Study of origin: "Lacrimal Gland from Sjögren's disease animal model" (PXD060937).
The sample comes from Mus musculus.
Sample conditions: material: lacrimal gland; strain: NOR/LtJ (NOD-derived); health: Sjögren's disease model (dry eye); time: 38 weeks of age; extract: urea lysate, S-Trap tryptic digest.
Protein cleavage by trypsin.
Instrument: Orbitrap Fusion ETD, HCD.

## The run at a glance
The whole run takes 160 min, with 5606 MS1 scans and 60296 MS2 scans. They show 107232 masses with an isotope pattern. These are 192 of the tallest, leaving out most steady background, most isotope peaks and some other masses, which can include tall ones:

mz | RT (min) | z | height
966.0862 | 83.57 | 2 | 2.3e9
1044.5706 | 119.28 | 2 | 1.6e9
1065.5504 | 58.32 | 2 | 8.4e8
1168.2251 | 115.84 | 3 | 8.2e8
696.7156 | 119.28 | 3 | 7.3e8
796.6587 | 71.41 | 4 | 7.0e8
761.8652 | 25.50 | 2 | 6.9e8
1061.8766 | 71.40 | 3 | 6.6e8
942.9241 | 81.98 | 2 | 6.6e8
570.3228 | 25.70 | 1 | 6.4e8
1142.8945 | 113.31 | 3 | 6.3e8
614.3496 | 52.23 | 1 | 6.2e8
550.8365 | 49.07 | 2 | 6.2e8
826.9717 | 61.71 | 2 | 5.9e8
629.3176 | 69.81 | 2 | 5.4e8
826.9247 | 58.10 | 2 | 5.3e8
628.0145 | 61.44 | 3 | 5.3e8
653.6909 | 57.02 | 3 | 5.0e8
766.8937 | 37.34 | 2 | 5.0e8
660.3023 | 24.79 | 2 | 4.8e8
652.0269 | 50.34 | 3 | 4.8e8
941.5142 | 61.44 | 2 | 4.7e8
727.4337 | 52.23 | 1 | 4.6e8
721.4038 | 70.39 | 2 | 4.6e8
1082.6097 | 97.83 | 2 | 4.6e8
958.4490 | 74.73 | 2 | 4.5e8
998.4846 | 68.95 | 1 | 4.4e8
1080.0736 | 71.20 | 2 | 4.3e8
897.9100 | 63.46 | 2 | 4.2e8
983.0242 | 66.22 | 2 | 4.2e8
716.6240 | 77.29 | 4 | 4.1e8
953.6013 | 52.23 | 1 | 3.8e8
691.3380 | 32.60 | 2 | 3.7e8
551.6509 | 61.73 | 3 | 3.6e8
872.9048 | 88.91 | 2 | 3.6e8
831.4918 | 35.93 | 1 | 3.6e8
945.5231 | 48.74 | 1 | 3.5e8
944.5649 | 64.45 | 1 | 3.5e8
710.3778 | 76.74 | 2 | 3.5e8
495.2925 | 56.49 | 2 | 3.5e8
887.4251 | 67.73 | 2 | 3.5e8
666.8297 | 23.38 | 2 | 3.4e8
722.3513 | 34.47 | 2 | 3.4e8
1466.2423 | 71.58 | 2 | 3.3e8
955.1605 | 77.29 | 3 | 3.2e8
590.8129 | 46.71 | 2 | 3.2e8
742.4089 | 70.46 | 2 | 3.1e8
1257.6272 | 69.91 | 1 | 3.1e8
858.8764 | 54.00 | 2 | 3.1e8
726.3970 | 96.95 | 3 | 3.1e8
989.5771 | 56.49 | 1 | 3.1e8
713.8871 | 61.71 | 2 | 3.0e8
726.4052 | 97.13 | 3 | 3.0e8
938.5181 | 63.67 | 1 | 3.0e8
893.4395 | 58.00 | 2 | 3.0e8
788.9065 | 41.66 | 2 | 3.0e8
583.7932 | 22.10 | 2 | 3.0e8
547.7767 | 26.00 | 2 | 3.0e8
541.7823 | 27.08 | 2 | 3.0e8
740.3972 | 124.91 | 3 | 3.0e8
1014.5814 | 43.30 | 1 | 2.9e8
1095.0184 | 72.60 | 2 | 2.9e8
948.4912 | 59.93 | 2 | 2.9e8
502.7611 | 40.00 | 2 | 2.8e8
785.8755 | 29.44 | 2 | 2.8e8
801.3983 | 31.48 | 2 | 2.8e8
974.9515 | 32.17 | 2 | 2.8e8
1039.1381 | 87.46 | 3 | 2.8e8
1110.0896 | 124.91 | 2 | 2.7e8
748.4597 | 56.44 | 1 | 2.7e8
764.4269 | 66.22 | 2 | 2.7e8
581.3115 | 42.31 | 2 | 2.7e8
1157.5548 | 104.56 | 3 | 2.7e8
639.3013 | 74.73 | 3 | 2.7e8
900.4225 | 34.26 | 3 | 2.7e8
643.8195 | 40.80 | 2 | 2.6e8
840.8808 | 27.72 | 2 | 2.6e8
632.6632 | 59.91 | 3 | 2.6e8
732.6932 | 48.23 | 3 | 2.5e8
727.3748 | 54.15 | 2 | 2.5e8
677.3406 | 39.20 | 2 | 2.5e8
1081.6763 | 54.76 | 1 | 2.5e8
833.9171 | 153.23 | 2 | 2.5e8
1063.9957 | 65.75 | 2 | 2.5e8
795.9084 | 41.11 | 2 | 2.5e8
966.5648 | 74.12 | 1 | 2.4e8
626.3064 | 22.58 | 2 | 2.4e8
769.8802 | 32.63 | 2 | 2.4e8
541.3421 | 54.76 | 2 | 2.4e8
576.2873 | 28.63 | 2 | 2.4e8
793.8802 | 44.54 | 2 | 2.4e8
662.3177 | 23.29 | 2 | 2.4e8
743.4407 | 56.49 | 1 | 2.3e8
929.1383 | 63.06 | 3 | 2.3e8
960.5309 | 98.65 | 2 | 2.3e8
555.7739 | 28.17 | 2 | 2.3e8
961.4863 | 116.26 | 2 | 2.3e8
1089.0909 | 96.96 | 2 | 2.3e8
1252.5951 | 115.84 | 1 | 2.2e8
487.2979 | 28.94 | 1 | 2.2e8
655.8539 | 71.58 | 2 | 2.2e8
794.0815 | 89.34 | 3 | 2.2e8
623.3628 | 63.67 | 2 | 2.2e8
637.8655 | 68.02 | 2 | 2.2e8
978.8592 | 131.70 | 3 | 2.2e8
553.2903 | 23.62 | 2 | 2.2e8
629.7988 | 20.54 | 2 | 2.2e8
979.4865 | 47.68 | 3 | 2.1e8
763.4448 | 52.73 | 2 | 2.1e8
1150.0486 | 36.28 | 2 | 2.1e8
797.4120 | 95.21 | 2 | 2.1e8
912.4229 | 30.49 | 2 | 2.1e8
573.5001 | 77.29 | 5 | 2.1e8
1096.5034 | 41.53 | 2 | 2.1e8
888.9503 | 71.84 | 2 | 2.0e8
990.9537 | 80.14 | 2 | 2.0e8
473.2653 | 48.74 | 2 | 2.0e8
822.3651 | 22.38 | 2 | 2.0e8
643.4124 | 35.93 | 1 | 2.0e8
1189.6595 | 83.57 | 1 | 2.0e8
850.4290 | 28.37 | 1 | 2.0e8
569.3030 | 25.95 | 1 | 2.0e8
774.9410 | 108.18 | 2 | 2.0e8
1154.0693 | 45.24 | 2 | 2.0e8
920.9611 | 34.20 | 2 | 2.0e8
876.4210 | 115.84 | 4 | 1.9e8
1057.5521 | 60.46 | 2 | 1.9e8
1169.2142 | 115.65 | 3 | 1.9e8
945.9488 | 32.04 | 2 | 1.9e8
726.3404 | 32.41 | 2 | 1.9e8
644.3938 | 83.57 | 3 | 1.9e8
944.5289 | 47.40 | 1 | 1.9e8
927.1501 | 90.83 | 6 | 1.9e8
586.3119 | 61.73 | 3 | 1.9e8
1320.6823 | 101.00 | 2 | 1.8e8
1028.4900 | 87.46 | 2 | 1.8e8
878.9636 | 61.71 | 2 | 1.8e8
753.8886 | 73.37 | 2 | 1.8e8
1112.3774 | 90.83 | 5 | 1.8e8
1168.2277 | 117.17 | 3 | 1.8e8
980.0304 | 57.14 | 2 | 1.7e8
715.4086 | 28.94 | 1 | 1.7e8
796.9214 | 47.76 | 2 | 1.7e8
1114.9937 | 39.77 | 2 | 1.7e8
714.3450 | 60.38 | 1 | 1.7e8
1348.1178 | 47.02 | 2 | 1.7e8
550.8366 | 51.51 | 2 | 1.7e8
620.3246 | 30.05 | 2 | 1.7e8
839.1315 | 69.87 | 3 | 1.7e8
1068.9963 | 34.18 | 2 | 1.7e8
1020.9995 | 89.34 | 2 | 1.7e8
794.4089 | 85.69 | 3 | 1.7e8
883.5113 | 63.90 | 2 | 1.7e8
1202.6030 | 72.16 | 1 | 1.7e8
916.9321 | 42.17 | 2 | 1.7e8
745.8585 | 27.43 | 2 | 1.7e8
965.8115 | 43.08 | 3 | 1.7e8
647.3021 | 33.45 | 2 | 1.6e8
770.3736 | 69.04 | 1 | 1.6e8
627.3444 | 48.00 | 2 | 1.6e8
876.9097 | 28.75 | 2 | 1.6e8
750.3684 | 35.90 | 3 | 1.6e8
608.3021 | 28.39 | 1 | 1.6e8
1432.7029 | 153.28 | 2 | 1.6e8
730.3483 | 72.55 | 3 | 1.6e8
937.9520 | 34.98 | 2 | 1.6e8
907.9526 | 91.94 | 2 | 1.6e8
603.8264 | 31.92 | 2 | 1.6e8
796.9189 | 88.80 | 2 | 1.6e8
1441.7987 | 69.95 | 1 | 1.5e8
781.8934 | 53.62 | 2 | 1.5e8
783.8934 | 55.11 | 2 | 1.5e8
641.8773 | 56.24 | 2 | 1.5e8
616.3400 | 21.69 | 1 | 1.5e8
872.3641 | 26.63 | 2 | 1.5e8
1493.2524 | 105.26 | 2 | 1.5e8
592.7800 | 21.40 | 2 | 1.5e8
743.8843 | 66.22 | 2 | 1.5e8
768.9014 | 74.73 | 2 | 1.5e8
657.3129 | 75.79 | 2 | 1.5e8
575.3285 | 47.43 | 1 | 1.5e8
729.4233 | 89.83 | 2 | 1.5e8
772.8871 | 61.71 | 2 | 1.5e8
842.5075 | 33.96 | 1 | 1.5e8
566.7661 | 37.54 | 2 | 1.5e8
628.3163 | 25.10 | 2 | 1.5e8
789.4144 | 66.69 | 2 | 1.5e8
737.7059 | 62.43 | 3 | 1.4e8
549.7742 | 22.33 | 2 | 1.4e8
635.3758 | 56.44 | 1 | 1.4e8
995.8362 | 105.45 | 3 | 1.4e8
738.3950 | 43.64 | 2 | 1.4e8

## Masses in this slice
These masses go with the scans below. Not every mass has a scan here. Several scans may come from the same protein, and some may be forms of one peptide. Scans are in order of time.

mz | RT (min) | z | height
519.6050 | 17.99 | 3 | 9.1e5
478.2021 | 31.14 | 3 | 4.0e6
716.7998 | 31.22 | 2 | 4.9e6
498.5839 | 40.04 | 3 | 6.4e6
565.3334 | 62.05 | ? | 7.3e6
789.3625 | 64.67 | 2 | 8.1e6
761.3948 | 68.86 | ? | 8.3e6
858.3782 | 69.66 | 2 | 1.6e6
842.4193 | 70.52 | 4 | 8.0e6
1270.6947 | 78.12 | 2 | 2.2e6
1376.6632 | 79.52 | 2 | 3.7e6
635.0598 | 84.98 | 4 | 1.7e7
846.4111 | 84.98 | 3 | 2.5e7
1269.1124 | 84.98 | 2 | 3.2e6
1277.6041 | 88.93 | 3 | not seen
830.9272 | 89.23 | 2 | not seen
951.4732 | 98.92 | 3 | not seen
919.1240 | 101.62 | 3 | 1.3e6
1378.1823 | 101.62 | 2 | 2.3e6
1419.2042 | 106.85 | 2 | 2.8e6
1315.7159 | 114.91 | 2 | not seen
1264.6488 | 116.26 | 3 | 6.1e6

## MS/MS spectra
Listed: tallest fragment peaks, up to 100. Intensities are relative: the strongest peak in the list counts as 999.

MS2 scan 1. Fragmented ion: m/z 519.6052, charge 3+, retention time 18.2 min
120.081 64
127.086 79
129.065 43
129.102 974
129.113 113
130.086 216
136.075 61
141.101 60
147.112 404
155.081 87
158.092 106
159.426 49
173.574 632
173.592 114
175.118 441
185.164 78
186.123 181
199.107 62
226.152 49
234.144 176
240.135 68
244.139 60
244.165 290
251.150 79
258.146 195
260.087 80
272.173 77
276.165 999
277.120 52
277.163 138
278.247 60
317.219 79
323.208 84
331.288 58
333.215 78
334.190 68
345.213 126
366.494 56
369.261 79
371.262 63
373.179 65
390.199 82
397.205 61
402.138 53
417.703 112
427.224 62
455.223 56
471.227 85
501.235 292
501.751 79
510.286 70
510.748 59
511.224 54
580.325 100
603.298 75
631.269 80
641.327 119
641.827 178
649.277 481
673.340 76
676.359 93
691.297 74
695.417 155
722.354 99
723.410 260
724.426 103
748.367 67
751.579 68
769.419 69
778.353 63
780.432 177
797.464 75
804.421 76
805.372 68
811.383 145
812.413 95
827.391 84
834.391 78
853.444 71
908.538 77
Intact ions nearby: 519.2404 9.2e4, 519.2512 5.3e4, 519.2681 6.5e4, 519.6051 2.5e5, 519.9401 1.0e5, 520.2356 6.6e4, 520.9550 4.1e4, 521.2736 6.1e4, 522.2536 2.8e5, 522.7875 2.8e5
Plausible peptides:
#1 IVRPGAEGKEEDTR (almost certain, 99%)
Protein: Protein OS-9 (Os9, Q8K2C7)
Labelled peaks: 175.118 [y1]; 276.165 [y2]; 649.277 [y5]; 834.391 [y7]; 417.703 [y7^2]; 722.354 [y13^2]; 369.261 [b3]; 723.410 [b7]; 780.432 [b8]; 908.538 [b9]; 641.327 [b12^2]; 158.092 [y1-NH3]; 373.179 [y3-H2O]; 631.269 [y5-H2O]; 510.286 [b10-H2O^2]; 185.164 [a2]; 695.417 [a7]; 129.113 [imm. R]; 641.827 [b12^2 13C]

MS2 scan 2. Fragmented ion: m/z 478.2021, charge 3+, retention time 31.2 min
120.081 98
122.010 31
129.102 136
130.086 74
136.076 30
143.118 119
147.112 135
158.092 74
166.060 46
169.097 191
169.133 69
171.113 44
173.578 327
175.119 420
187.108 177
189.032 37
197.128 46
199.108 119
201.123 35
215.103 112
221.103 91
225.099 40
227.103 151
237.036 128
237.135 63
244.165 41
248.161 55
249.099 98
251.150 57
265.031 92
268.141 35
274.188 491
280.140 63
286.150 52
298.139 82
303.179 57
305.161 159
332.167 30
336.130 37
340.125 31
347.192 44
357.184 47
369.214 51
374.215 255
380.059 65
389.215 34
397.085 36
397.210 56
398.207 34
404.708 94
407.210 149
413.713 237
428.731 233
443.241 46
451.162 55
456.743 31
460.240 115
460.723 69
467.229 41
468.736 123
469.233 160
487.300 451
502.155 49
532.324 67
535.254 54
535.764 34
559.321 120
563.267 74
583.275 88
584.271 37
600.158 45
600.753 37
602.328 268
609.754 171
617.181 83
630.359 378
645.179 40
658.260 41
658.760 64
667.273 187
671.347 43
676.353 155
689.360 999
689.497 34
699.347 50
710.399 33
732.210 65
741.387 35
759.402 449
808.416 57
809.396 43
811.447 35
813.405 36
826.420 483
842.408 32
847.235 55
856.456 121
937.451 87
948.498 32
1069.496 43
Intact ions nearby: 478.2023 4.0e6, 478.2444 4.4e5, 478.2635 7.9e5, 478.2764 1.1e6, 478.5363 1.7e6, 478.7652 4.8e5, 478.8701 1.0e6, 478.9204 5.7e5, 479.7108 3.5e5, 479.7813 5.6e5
Plausible peptides:
#1 VDC[+45.9877]DQHSDIAQR (almost certain, 99%)
Protein: Endoplasmic reticulum resident protein 44 (Erp44, Q9D1Q6)
Labelled peaks: 175.119 [y1]; 303.179 [y2]; 374.215 [y3]; 487.300 [y4]; 602.328 [y5]; 689.360 [y6]; 826.420 [y7]; 413.713 [y7^2]; 1069.496 [y9]; 535.254 [y9^2]; 609.754 [y10^2]; 667.273 [y11^2]; 215.103 [b2]; 158.092 [y1-NH3]; 286.150 [y2-NH3]; 671.347 [y6-H2O]; 808.416 [y7-H2O]; 809.396 [y7-NH3]; 404.708 [y7-H2O^2]; 937.451 [y8-NH3]; 468.736 [y8-H2O^2]; 469.233 [y8-NH3^2]; 600.753 [y10-H2O^2]; 658.260 [y11-H2O^2]; 658.760 [y11-NH3^2]; 187.108 [a2]; 225.099 [int(HS)]; 237.036 [int(DC[+45.9877]-CO)]; 265.031 [int(DC[+45.9877])]; 340.125 [int(HSD)]; 380.059 [int(DC[+45.9877]D)]

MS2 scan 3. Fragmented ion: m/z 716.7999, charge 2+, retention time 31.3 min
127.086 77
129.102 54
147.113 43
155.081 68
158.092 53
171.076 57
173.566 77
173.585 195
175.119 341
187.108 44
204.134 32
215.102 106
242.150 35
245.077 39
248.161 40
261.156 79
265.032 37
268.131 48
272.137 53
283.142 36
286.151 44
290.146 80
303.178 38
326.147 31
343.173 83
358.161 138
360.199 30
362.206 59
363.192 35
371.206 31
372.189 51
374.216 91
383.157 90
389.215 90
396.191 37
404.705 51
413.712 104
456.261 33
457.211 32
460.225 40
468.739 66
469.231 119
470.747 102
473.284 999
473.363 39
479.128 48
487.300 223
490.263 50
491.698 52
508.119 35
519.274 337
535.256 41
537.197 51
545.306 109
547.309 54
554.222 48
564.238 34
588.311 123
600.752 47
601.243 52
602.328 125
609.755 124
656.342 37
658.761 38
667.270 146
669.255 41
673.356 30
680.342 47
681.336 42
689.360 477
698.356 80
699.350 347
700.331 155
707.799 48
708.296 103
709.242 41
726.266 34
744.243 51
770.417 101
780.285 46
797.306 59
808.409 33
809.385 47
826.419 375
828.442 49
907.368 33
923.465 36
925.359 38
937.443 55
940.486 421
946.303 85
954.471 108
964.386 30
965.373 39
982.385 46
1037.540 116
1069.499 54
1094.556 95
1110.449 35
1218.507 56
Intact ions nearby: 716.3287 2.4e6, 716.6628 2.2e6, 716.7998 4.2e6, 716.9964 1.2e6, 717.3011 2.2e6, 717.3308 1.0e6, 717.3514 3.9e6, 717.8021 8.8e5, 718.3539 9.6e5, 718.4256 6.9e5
The same neutral mass as scan 2, in a different charge state and at about the same time. The peaks in common include that scan's y5, y6, y7, y7^2, y9, y9^2, y10^2 and y11^2.
Plausible peptides:
#1 VDC[+45.9877]DQHSDIAQR (almost certain, 99%)
Protein: Endoplasmic reticulum resident protein 44 (Erp44, Q9D1Q6)
Labelled peaks: 175.119 [y1]; 303.178 [y2]; 374.216 [y3]; 487.300 [y4]; 602.328 [y5]; 689.360 [y6]; 826.419 [y7]; 413.712 [y7^2]; 954.471 [y8]; 1069.499 [y9]; 535.256 [y9^2]; 1218.507 [y10]; 609.755 [y10^2]; 667.270 [y11^2]; 215.102 [b2]; 479.128 [b4]; 744.243 [b6]; 946.303 [b8]; 158.092 [y1-NH3]; 286.151 [y2-NH3]; 808.409 [y7-H2O]; 809.385 [y7-NH3]; 404.705 [y7-H2O^2]; 937.443 [y8-NH3]; 468.739 [y8-H2O^2]; 469.231 [y8-NH3^2]; 600.752 [y10-H2O^2]; 601.243 [y10-NH3^2]; 658.761 [y11-NH3^2]; 187.108 [a2]; 707.799 [precursor-H2O^2]; 708.296 [precursor-NH3^2]; 508.119 [int(DC[+45.9877]DQ)]

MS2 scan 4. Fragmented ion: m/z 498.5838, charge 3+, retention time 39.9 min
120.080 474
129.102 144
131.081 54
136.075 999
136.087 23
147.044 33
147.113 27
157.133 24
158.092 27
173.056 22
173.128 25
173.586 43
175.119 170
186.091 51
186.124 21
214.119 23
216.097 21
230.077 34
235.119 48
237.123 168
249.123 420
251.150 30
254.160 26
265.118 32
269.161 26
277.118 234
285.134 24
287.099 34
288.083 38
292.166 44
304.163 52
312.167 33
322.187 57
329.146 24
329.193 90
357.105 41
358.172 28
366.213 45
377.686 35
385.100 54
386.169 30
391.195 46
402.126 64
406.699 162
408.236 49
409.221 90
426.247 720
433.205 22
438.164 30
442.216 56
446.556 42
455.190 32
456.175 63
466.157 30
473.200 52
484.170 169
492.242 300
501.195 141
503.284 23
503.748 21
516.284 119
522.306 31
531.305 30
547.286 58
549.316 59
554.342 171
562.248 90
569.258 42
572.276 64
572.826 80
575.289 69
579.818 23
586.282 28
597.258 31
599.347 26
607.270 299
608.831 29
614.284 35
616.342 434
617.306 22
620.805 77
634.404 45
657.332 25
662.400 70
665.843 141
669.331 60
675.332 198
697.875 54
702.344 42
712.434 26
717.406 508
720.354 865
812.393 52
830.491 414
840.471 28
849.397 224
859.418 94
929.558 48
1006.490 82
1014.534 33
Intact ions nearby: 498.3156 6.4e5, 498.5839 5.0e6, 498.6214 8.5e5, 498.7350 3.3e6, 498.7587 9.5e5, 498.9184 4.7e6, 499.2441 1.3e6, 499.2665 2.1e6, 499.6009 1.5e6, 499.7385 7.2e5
Plausible peptides:
#1 YN[+0.9840]GDNVIYKPPGR (almost certain, 98%)
Protein: Endoplasmic reticulum resident protein 44 (Erp44, Q9D1Q6)
Labelled peaks: 175.119 [y1]; 329.193 [y3]; 426.247 [y4]; 554.342 [y5]; 717.406 [y6]; 830.491 [y7]; 929.558 [y8]; 522.306 [y9^2]; 579.818 [y10^2]; 665.843 [y12^2]; 158.092 [y1-NH3]; 312.167 [y3-NH3]; 408.236 [y4-H2O]; 409.221 [y4-NH3]; 269.161 [y5-NH3^2]; 657.332 [y12-NH3^2]; 287.099 [int(GDN)]; 288.083 [int(N[+0.9840]GD)]; 329.146 [int(DNV)]; 386.169 [int(GDNV)]; 402.126 [int(N[+0.9840]GDN)]; 136.075 [imm. Y]

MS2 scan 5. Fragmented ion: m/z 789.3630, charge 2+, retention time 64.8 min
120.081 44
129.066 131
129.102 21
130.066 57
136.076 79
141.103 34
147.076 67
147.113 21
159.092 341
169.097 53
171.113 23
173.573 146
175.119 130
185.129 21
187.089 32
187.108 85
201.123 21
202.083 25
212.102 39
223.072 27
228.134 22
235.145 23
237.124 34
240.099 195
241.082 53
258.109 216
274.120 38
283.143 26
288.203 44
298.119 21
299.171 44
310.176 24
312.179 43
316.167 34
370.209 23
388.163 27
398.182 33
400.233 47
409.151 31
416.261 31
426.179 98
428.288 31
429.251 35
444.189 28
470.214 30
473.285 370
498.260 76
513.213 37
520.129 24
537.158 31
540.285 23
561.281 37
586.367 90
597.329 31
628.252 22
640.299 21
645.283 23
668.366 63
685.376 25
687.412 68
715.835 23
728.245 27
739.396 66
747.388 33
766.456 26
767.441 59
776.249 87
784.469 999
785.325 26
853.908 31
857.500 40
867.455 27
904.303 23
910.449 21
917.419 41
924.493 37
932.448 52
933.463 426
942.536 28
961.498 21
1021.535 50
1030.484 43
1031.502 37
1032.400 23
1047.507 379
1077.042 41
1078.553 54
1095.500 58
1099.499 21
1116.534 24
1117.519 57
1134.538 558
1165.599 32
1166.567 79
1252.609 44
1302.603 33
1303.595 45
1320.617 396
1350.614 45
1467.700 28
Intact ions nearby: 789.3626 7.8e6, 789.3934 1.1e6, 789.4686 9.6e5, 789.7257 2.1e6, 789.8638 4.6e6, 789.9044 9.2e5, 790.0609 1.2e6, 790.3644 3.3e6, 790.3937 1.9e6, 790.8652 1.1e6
Plausible peptides:
#1 EQWSNC[+45.9877]PTIGQIR (almost certain, 99%)
Protein: Cathepsin B (Ctsb, P10605)
Labelled peaks: 175.119 [y1]; 288.203 [y2]; 416.261 [y3]; 473.285 [y4]; 586.367 [y5]; 687.412 [y6]; 784.469 [y7]; 933.463 [y8]; 1047.507 [y9]; 1134.538 [y10]; 1320.617 [y11]; 258.109 [b2]; 444.189 [b3]; 766.456 [y7-H2O]; 767.441 [y7-NH3]; 1030.484 [y9-NH3]; 1116.534 [y10-H2O]; 1117.519 [y10-NH3]; 1302.603 [y11-H2O]; 1303.595 [y11-NH3]; 715.835 [y12-H2O^2]; 240.099 [b2-H2O]; 241.082 [b2-NH3]; 426.179 [b3-H2O]; 513.213 [b4-H2O]; 776.249 [b6-H2O]; 171.113 [int(IG)]; 202.083 [int(SN)]; 274.120 [int(WS)]; 299.171 [int(IGQ)]; 388.163 [int(WSN)]; 537.158 [int(WSNC[+45.9877])]; 159.092 [imm. W]

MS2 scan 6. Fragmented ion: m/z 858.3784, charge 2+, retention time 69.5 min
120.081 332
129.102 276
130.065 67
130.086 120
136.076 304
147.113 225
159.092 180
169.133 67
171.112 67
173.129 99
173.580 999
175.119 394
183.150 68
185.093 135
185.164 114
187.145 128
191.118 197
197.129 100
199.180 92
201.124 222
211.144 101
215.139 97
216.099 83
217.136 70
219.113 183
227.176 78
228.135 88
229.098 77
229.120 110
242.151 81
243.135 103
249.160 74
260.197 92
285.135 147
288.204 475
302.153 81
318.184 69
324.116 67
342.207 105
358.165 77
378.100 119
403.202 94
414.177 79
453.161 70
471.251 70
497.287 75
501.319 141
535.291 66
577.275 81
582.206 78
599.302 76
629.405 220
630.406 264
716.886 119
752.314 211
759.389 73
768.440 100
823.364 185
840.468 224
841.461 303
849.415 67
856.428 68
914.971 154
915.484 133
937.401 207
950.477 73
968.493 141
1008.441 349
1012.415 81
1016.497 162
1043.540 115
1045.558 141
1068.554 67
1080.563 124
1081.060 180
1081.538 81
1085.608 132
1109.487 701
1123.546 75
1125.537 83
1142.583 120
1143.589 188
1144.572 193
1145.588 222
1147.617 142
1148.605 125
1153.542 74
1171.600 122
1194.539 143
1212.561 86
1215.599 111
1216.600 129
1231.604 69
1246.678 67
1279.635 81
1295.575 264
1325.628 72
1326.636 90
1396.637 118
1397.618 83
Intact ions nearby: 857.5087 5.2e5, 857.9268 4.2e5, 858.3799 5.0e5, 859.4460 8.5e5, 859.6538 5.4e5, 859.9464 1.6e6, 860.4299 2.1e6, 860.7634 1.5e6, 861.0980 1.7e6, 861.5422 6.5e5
Plausible peptides:
#1 AFTTWTANAGIEEC[+45.9877]R (almost certain, 99%)
Protein: Peroxisomal acyl-coenzyme A oxidase 1 (Acox1, Q9R0H0)
Labelled peaks: 175.119 [y1]; 324.116 [y2]; 453.161 [y3]; 582.206 [y4]; 752.314 [y6]; 823.364 [y7]; 937.401 [y8]; 1008.441 [y9]; 1109.487 [y10]; 1295.575 [y11]; 1396.637 [y12]; 219.113 [b2]; 302.153 [b3-H2O]; 403.202 [b4-H2O]; 191.118 [a2]; 242.151 [int(AGI)]; 120.081 [imm. F]; 159.092 [imm. W]

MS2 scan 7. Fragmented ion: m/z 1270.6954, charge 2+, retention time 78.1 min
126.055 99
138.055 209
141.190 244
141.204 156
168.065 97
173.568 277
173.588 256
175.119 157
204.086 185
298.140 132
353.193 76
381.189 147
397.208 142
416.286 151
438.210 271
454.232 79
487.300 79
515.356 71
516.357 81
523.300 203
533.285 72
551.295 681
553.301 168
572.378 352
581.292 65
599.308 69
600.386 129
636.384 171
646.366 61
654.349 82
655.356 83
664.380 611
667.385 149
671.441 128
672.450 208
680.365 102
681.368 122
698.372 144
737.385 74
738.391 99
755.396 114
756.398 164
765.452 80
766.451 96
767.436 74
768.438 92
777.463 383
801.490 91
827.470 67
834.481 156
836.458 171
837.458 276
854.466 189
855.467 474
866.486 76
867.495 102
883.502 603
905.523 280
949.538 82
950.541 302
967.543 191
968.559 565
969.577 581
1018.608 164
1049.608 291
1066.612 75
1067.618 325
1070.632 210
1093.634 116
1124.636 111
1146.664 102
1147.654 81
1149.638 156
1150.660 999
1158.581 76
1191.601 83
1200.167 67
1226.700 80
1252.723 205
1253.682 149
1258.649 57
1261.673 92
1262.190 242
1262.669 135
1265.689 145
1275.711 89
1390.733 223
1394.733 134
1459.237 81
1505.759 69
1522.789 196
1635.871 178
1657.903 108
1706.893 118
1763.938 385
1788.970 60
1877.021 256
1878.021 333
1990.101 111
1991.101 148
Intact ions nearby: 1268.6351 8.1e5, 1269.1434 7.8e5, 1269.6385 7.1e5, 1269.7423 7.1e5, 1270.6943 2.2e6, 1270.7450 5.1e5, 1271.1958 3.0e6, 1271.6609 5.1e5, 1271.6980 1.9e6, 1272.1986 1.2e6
Plausible peptides:
#1 AATHGLILGALQEDGPLPGELAQLR (almost certain, 99%)
Protein: RUS family member 1 (Rusf1, A0A0R4J0B5)
Labelled peaks: 175.119 [y1]; 487.300 [y4]; 600.386 [y5]; 883.502 [y8]; 1093.634 [y10]; 1150.660 [y11]; 1265.689 [y12]; 1394.733 [y13]; 1522.789 [y14]; 1635.871 [y15]; 1763.938 [y17]; 1877.021 [y18]; 1990.101 [y19]; 381.189 [b4]; 438.210 [b5]; 551.295 [b6]; 664.380 [b7]; 777.463 [b8]; 834.481 [b9]; 905.523 [b10]; 1018.608 [b11]; 1146.664 [b12]; 1275.711 [b13]; 1390.733 [b14]; 1657.903 [b17]; 768.438 [y7-H2O]; 1505.759 [y14-NH3]; 533.285 [b6-H2O]; 646.366 [b7-H2O]; 353.193 [a4]; 523.300 [a6]; 636.384 [a7]; 1262.190 [precursor-NH3^2]; 397.208 [int(LPGE)]; 1878.021 [y18 13C]; 1991.101 [y19 13C]

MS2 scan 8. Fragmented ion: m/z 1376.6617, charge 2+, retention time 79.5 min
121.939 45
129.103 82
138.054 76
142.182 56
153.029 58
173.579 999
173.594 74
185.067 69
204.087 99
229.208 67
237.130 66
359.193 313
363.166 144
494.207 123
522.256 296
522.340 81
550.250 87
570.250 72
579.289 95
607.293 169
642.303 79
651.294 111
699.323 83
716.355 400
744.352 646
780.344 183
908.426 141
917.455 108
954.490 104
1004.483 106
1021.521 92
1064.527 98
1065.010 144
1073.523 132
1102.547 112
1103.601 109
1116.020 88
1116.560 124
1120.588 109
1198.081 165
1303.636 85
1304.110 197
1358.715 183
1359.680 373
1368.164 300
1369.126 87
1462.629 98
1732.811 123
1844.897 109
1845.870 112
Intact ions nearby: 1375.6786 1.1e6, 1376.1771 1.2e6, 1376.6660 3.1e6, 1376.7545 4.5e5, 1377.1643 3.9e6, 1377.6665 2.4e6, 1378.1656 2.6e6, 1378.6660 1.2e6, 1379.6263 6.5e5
Plausible peptides:
#1 FSQMLHPIFEEASDVIKEEYPDK (almost certain, 99%)
Protein: Endoplasmic reticulum resident protein 44 (Erp44, Q9D1Q6)
Labelled peaks: 359.193 [y3]; 522.256 [y4]; 651.294 [y5]; 780.344 [y6]; 908.426 [y7]; 1021.521 [y8]; 1120.588 [y9]; 1073.523 [y18^2]; 363.166 [b3]; 494.207 [b4]; 607.293 [b5]; 744.352 [b6]; 954.490 [b8]; 1844.897 [b16]; 129.103 [y1-H2O]; 1004.483 [y8-NH3]; 1064.527 [y18-H2O^2]; 1065.010 [y18-NH3^2]; 716.355 [a6]; 1368.164 [precursor-NH3^2]; 550.250 [int(KEEY)]

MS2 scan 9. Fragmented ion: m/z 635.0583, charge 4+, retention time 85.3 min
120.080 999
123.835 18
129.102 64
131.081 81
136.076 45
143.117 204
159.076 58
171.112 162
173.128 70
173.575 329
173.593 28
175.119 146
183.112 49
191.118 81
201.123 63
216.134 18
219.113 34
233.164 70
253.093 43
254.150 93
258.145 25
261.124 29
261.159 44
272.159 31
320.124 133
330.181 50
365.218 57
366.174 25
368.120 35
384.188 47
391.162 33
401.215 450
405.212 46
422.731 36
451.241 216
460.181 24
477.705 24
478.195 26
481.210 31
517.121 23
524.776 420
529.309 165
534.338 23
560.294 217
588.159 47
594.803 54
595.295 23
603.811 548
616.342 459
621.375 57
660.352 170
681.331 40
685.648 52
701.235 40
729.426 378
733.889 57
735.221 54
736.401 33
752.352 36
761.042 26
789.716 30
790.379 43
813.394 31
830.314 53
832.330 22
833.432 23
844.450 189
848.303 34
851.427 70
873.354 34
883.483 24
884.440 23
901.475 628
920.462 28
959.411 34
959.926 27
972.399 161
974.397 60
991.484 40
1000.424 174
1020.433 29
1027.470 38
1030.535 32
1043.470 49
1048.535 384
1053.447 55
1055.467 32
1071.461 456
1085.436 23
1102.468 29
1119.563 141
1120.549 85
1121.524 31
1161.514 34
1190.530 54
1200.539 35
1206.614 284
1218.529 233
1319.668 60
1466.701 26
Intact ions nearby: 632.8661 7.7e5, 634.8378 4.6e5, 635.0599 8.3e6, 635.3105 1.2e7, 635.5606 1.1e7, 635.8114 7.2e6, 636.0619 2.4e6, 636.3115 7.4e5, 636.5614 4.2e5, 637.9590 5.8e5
Plausible peptides:
#1 VASILHDDC[+45.9877]AFLSAFGDLSKPER (almost certain, 99%)
Protein: Endoplasmic reticulum resident protein 44 (Erp44, Q9D1Q6)
Labelled peaks: 175.119 [y1]; 401.215 [y3]; 529.309 [y4]; 616.342 [y5]; 729.426 [y6]; 365.218 [y6^2]; 844.450 [y7]; 422.731 [y7^2]; 901.475 [y8]; 451.241 [y8^2]; 1048.535 [y9]; 524.776 [y9^2]; 560.294 [y10^2]; 1206.614 [y11]; 603.811 [y11^2]; 660.352 [y12^2]; 733.889 [y13^2]; 1027.470 [y18^2]; 789.716 [y21^3]; 813.394 [y22^3]; 171.112 [b2]; 258.145 [b3]; 621.375 [b6]; 736.401 [b7]; 851.427 [b8]; 1000.424 [b9]; 1071.461 [b10]; 1218.529 [b11]; 384.188 [y3-NH3]; 884.440 [y8-NH3]; 1030.535 [y9-H2O]; 594.803 [y11-H2O^2]; 595.295 [y11-NH3^2]; 1053.447 [b10-H2O]; 143.117 [a2]; 1043.470 [a10]; 1190.530 [a11]; 131.081 [int(AS-CO)]; 159.076 [int(AS)]; 173.128 [int(SI-CO)]; 183.112 [int(SI-H2O)]; 191.118 [int(AF-CO)]; 201.123 [int(SI)]; 216.134 [int(SK)]; 219.113 [int(AF)]; 233.164 [int(FL-CO)]; 253.093 [int(HD)]; 254.150 [int(ASI-H2O)]; 261.159 [int(FL)]; 272.159 [int(ASI)]; 320.124 [int(FGD)]; 368.120 [int(HDD)]; 391.162 [int(AFGD)]; 517.121 [int(HDDC[+45.9877])]; 120.080 [imm. F]

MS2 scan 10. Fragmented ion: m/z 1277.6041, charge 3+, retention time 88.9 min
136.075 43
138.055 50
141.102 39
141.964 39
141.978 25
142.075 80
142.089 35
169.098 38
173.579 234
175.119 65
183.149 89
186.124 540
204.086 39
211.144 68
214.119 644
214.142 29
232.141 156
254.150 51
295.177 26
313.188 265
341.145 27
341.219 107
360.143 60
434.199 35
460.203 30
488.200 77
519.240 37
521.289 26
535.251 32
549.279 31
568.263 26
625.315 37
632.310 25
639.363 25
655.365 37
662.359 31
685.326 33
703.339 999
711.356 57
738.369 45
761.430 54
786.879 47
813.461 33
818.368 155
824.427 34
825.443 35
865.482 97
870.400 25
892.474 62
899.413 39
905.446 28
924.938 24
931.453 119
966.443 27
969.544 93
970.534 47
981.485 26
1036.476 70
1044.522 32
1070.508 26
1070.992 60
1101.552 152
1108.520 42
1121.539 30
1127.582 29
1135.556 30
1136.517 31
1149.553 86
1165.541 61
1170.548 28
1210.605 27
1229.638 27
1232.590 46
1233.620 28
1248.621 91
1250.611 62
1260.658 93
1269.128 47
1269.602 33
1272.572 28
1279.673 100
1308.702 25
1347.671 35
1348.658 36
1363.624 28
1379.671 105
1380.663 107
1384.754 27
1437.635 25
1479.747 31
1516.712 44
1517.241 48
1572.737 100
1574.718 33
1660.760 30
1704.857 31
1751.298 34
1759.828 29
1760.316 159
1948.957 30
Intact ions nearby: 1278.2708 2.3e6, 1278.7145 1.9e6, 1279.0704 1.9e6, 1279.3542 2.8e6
Plausible peptides:
#1 NVVPIC[+45.9877]QPSAGVHIVMPGYYSPENMGLLDPATSDGR (highly likely, 90%)
Protein: Glycerol-3-phosphate dehydrogenase, mitochondrial (Gpd2, Q64521)
Labelled peaks: 175.119 [y1]; 232.141 [y2]; 434.199 [y4]; 535.251 [y5]; 703.339 [y7]; 818.368 [y8]; 931.453 [y9]; 1044.522 [y10]; 1101.552 [y11]; 1232.590 [y12]; 1572.737 [y15]; 786.879 [y15^2]; 1759.828 [y33^2]; 214.119 [b2]; 313.188 [b3]; 1348.658 [b13]; 685.326 [y7-H2O]; 1379.671 [y26-H2O^2]; 1751.298 [y33-NH3^2]; 295.177 [b3-H2O]; 966.443 [b9-H2O]; 1121.539 [b21-NH3^2]; 186.124 [a2]; 141.102 [int(PA-CO)]; 169.098 [int(PA)]; 183.149 [int(PI-CO)]; 211.144 [int(PI)]; 341.145 [int(PEN)]; 360.143 [int(PIC[+45.9877])]; 488.200 [int(PIC[+45.9877]Q)]; 549.279 [int(PSAGVH)]; 136.075 [imm. Y]

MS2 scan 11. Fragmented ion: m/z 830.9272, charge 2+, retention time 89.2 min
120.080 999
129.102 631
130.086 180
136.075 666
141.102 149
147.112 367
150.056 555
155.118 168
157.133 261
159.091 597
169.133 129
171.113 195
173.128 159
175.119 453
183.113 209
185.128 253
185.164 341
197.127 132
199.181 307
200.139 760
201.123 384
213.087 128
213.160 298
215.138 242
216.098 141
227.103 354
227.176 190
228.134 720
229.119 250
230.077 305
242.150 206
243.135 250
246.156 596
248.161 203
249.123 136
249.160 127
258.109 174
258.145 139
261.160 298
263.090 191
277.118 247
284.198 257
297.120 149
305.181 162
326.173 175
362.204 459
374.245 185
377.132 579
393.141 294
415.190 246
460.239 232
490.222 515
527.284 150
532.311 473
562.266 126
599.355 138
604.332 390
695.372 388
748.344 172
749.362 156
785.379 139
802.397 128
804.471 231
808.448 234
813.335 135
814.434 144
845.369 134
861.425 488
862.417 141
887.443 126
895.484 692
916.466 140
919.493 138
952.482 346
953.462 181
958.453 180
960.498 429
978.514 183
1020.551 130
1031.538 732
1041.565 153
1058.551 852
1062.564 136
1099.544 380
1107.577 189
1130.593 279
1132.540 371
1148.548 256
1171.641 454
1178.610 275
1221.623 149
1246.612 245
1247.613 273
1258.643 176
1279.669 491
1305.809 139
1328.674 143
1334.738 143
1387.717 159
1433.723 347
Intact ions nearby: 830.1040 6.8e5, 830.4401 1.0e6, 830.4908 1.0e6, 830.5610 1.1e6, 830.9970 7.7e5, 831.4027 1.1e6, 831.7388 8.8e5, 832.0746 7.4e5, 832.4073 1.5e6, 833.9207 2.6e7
Plausible peptides:
#1 NLC[+45.9877]LLYSLYGISQK (almost certain, 99%)
Protein: Peroxisomal acyl-coenzyme A oxidase 1 (Acox1, Q9R0H0)
Labelled peaks: 147.112 [y1]; 362.204 [y3]; 532.311 [y5]; 695.372 [y6]; 808.448 [y7]; 895.484 [y8]; 1058.551 [y9]; 1171.641 [y10]; 1433.723 [y12]; 228.134 [b2]; 377.132 [b3]; 490.222 [b4]; 129.102 [y1-H2O]; 130.086 [y1-NH3]; 258.145 [y2-NH3]; 748.344 [b6-H2O]; 200.139 [a2]; 136.075 [imm. Y]

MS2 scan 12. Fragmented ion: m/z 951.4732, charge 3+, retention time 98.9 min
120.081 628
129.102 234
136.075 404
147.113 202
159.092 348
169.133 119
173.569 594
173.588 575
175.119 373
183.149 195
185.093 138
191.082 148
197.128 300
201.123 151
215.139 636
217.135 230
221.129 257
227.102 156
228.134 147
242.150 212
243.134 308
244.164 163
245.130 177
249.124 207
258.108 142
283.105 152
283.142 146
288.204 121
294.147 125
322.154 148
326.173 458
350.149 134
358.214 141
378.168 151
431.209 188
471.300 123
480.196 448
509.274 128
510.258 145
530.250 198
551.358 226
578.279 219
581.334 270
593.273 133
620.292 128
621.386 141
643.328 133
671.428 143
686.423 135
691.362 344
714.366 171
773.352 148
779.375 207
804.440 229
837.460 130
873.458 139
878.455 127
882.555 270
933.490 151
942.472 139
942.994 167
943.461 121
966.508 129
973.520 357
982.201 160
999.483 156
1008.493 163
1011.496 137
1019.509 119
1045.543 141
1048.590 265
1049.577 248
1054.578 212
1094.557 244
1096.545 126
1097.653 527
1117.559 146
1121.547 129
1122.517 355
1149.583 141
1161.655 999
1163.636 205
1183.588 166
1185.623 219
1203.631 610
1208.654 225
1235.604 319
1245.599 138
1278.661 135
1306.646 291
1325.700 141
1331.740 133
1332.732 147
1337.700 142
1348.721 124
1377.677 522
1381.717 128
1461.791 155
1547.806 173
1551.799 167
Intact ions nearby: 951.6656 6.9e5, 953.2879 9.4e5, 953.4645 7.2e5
Plausible peptides:
#1 EITFENGEELTEEGLPFLILFHM[+15.9949]K (highly likely, 90%)
Protein: Endoplasmic reticulum resident protein 44 (Erp44, Q9D1Q6)
Labelled peaks: 147.113 [y1]; 294.147 [y2]; 431.209 [y3]; 578.279 [y4]; 691.362 [y5]; 804.440 [y6]; 1161.655 [y9]; 581.334 [y9^2]; 1331.740 [y11]; 243.134 [b2]; 620.292 [b5]; 129.102 [y1-H2O]; 1097.653 [y9-CH4SO]; 326.173 [b3-H2O]; 773.352 [b7-H2O]; 215.139 [a2]; 358.214 [int(LPF)]; 378.168 [int(TFE)]; 471.300 [int(LPFL)]; 120.081 [imm. F]; 1332.732 [y11 13C]

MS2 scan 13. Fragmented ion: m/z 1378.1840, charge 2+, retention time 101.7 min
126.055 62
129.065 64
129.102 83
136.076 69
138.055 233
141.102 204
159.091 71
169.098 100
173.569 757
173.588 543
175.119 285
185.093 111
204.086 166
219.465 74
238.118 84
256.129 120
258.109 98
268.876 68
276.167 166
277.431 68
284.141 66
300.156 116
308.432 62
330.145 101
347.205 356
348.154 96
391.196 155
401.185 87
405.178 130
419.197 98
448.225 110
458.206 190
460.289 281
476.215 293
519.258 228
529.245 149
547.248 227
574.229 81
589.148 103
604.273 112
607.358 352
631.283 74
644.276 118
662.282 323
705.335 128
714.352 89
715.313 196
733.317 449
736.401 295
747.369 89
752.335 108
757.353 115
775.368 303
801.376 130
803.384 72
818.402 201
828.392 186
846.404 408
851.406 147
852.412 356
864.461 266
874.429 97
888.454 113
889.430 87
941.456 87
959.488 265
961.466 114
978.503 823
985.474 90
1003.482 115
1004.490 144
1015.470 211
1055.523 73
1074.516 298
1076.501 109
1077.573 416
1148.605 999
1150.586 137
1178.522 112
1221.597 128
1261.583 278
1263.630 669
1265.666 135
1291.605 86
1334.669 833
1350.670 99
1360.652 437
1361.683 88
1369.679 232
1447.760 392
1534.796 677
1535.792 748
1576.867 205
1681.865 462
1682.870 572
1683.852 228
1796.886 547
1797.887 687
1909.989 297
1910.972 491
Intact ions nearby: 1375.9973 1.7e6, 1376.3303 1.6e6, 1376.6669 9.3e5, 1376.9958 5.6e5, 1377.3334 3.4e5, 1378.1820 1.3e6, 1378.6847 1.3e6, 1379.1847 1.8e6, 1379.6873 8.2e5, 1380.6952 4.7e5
Plausible peptides:
#1 APSYGAGELLDFSLADAVNQEFLATR (almost certain, 99%)
Protein: Desmin (Des, P31001)
Labelled peaks: 175.119 [y1]; 276.167 [y2]; 347.205 [y3]; 460.289 [y4]; 607.358 [y5]; 736.401 [y6]; 864.461 [y7]; 978.503 [y8]; 1077.573 [y9]; 1148.605 [y10]; 1263.630 [y11]; 1334.669 [y12]; 1447.760 [y13]; 1534.796 [y14]; 1681.865 [y15]; 1796.886 [y16]; 1909.989 [y17]; 169.098 [b2]; 256.129 [b3]; 419.197 [b4]; 476.215 [b5]; 547.248 [b6]; 604.273 [b7]; 733.317 [b8]; 846.404 [b9]; 959.488 [b10]; 1074.516 [b11]; 1221.597 [b12]; 961.466 [y8-NH3]; 238.118 [b3-H2O]; 401.185 [b4-H2O]; 458.206 [b5-H2O]; 529.245 [b6-H2O]; 715.313 [b8-H2O]; 828.392 [b9-H2O]; 141.102 [a2]; 391.196 [a4]; 519.258 [a6]; 818.402 [a9]; 1369.679 [precursor-NH3^2]; 129.065 [int(GA)]; 185.093 [int(PS)]; 258.109 [int(QE)]; 300.156 [int(GEL)]; 330.145 [int(PSY-H2O)]; 348.154 [int(PSY)]; 405.178 [int(QEF)]; 136.076 [imm. Y]; 1535.792 [y14 13C]; 1682.870 [y15 13C]; 1797.887 [y16 13C]

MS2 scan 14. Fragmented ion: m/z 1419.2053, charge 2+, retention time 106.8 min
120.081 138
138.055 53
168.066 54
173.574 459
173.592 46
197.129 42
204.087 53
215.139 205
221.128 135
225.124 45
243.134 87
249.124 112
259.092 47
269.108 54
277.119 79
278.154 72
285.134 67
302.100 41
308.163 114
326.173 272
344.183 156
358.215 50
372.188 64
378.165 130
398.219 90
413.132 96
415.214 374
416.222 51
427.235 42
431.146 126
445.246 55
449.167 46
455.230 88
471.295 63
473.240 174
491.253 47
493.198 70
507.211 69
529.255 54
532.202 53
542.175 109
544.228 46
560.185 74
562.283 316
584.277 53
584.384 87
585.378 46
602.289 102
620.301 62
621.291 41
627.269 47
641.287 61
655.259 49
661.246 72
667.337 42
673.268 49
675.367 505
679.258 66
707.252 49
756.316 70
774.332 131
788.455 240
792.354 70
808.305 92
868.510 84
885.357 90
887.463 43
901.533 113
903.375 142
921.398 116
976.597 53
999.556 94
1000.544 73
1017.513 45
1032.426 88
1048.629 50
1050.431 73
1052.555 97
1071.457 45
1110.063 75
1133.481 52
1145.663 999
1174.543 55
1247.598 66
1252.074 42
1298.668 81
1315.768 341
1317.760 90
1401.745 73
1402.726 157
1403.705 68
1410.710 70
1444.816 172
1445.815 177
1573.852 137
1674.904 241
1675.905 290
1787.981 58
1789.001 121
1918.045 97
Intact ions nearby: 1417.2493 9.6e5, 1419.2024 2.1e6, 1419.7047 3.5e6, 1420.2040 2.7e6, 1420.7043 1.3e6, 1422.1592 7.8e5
Plausible peptides:
#1 EITFEN[+0.9840]GEELTEEGLPFLILFHMK (highly likely, 85%)
#2 anything else (less likely, 15%)
Protein: Endoplasmic reticulum resident protein 44 (Erp44, Q9D1Q6)
Labelled peaks: 278.154 [y2]; 415.214 [y3]; 562.283 [y4]; 675.367 [y5]; 788.455 [y6]; 901.533 [y7]; 1145.663 [y9]; 1315.768 [y11]; 1444.816 [y12]; 1573.852 [y13]; 1674.904 [y14]; 1787.981 [y15]; 243.134 [b2]; 344.183 [b3]; 491.253 [b4]; 620.301 [b5]; 792.354 [b7]; 921.398 [b8]; 1050.431 [b9]; 225.124 [b2-H2O]; 326.173 [b3-H2O]; 473.240 [b4-H2O]; 602.289 [b5-H2O]; 774.332 [b7-H2O]; 903.375 [b8-H2O]; 1032.426 [b9-H2O]; 215.139 [a2]; 1410.710 [precursor-NH3^2]; 221.128 [int(TF-CO)]; 249.124 [int(TF)]; 259.092 [int(EE)]; 269.108 [int(HM)]; 277.119 [int(FE)]; 285.134 [int(FH)]; 302.100 [int(EN[+0.9840]G)]; 358.215 [int(LPF)]; 378.165 [int(TFE)]; 398.219 [int(LFH)]; 431.146 [int(EN[+0.9840]GE)]; 449.167 [int(FEN[+0.9840]G)]; 471.295 [int(LPFL)]; 493.198 [int(TFEN[+0.9840])]; 584.384 [int(PFLIL)]; 120.081 [imm. F]; 1445.815 [y12 13C]; 1675.905 [y14 13C]

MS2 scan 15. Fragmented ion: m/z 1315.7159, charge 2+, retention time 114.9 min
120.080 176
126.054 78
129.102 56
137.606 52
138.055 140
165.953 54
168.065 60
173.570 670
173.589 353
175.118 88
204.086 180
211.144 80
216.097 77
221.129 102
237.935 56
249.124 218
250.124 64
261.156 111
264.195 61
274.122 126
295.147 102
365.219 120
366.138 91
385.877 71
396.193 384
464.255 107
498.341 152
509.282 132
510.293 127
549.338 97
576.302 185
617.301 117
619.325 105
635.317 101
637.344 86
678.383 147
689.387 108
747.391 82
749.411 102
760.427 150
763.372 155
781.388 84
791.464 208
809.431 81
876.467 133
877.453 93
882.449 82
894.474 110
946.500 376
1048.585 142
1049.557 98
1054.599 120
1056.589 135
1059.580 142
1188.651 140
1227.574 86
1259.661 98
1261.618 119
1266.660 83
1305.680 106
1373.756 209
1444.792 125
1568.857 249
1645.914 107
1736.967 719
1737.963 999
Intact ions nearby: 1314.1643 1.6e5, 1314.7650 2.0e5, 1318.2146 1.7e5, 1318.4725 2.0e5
Plausible peptides:
#1 TFFLQSGLPAPVLAEIWALSDLNK (almost certain, 99%)
Protein: Intersectin-2 (Itsn2, Q9Z0R6)
Labelled peaks: 261.156 [y2]; 576.302 [y5]; 689.387 [y6]; 760.427 [y7]; 946.500 [y8]; 1059.580 [y9]; 1259.661 [y11]; 1568.857 [y14]; 1736.967 [y16]; 249.124 [b2]; 396.193 [b3]; 509.282 [b4]; 637.344 [b5]; 781.388 [b7]; 894.474 [b8]; 129.102 [y1-H2O]; 619.325 [b5-H2O]; 763.372 [b7-H2O]; 876.467 [b8-H2O]; 877.453 [b8-NH3]; 221.129 [a2]; 365.219 [int(PAPV)]; 510.293 [int(PVLAE)]; 549.338 [int(PAPVLA)]; 120.080 [imm. F]; 1737.963 [y16 13C]

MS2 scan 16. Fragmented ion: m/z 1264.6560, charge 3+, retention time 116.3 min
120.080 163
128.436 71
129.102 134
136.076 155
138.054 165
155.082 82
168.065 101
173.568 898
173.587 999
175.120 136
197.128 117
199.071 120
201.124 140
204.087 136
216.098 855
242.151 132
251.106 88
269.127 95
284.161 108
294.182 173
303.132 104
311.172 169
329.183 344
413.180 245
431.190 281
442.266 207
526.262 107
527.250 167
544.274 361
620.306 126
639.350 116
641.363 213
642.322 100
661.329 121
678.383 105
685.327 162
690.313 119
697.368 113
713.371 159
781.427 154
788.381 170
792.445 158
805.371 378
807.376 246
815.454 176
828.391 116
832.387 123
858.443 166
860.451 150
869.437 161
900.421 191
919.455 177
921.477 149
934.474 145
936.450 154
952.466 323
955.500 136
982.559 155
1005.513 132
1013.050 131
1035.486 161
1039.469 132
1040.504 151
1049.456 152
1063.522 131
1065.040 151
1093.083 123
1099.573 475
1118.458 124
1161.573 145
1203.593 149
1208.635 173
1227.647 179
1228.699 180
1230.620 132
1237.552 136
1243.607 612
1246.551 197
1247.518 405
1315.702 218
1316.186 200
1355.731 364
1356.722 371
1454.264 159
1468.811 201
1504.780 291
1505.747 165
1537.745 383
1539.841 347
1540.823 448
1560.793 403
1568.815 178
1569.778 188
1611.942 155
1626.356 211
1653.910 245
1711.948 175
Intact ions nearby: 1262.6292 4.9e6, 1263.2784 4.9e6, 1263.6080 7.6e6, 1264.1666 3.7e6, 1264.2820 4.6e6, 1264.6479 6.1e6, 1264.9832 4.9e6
Plausible peptides:
#1 SQSQILQTNYVDYLDELALEIGAKPDFVSLFFK (highly likely, 90%)
Protein: Dimethylaniline monooxygenase [N-oxide-forming] 2 (Fmo2, Q8K2I3)
Labelled peaks: 294.182 [y2]; 641.363 [y5]; 1099.573 [y9]; 1355.731 [y12]; 678.383 [y12^2]; 1468.811 [y13]; 216.098 [b2]; 303.132 [b3]; 431.190 [b4]; 544.274 [b5]; 129.102 [y1-H2O]; 199.071 [b2-NH3]; 413.180 [b4-H2O]; 526.262 [b5-H2O]; 527.250 [b5-NH3]; 639.350 [b6-H2O]; 869.437 [b8-NH3]; 242.151 [int(IGA)]; 311.172 [int(SQI-H2O)]; 329.183 [int(SQI)]; 442.266 [int(SQIL)]; 120.080 [imm. F]; 136.076 [imm. Y]

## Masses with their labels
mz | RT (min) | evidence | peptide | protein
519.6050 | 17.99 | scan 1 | IVRPGAEGKEEDTR | Os9
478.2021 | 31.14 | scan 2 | VDC[+45.9877]DQHSDIAQR | Erp44
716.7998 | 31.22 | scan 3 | VDC[+45.9877]DQHSDIAQR | Erp44
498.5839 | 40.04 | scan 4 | YN[+0.9840]GDNVIYKPPGR | Erp44
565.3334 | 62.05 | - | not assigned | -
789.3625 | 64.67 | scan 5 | EQWSNC[+45.9877]PTIGQIR | Ctsb
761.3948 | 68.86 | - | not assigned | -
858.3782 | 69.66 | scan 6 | AFTTWTANAGIEEC[+45.9877]R | Acox1
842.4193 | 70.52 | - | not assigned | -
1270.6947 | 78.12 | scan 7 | AATHGLILGALQEDGPLPGELAQLR | Rusf1
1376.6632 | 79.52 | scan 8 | FSQMLHPIFEEASDVIKEEYPDK | Erp44
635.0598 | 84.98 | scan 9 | VASILHDDC[+45.9877]AFLSAFGDLSKPER | Erp44
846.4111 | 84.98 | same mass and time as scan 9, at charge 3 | VASILHDDC[+45.9877]AFLSAFGDLSKPER | Erp44
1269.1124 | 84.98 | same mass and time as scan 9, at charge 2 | VASILHDDC[+45.9877]AFLSAFGDLSKPER | Erp44
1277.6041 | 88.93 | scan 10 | NVVPIC[+45.9877]QPSAGVHIVMPGYYSPENMGLLDPATSDGR | Gpd2
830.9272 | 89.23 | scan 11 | NLC[+45.9877]LLYSLYGISQK | Acox1
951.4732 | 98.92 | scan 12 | EITFENGEELTEEGLPFLILFHM[+15.9949]K | Erp44
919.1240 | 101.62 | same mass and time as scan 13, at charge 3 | APSYGAGELLDFSLADAVNQEFLATR | Des
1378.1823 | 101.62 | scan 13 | APSYGAGELLDFSLADAVNQEFLATR | Des
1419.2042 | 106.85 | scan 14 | EITFEN[+0.9840]GEELTEEGLPFLILFHMK | Erp44
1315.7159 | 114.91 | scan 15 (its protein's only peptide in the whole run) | TFFLQSGLPAPVLAEIWALSDLNK | Itsn2 (rests on one peptide)
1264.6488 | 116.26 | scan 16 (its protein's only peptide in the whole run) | SQSQILQTNYVDYLDELALEIGAKPDFVSLFFK | Fmo2 (rests on one peptide)

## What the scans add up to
- Scans 2, 3, 4, 8, 9, 12 and 14: 5 peptides of Endoplasmic reticulum resident protein 44 (Erp44, Q9D1Q6). These scans cover residues 60-82, 90-101, 181-216 and 247-270 of its 406 residues.
- Scans 6 and 11: 2 peptides of Peroxisomal acyl-coenzyme A oxidase 1 (Acox1, Q9R0H0). These scans cover residues 379-393 and 557-570 of its 661 residues.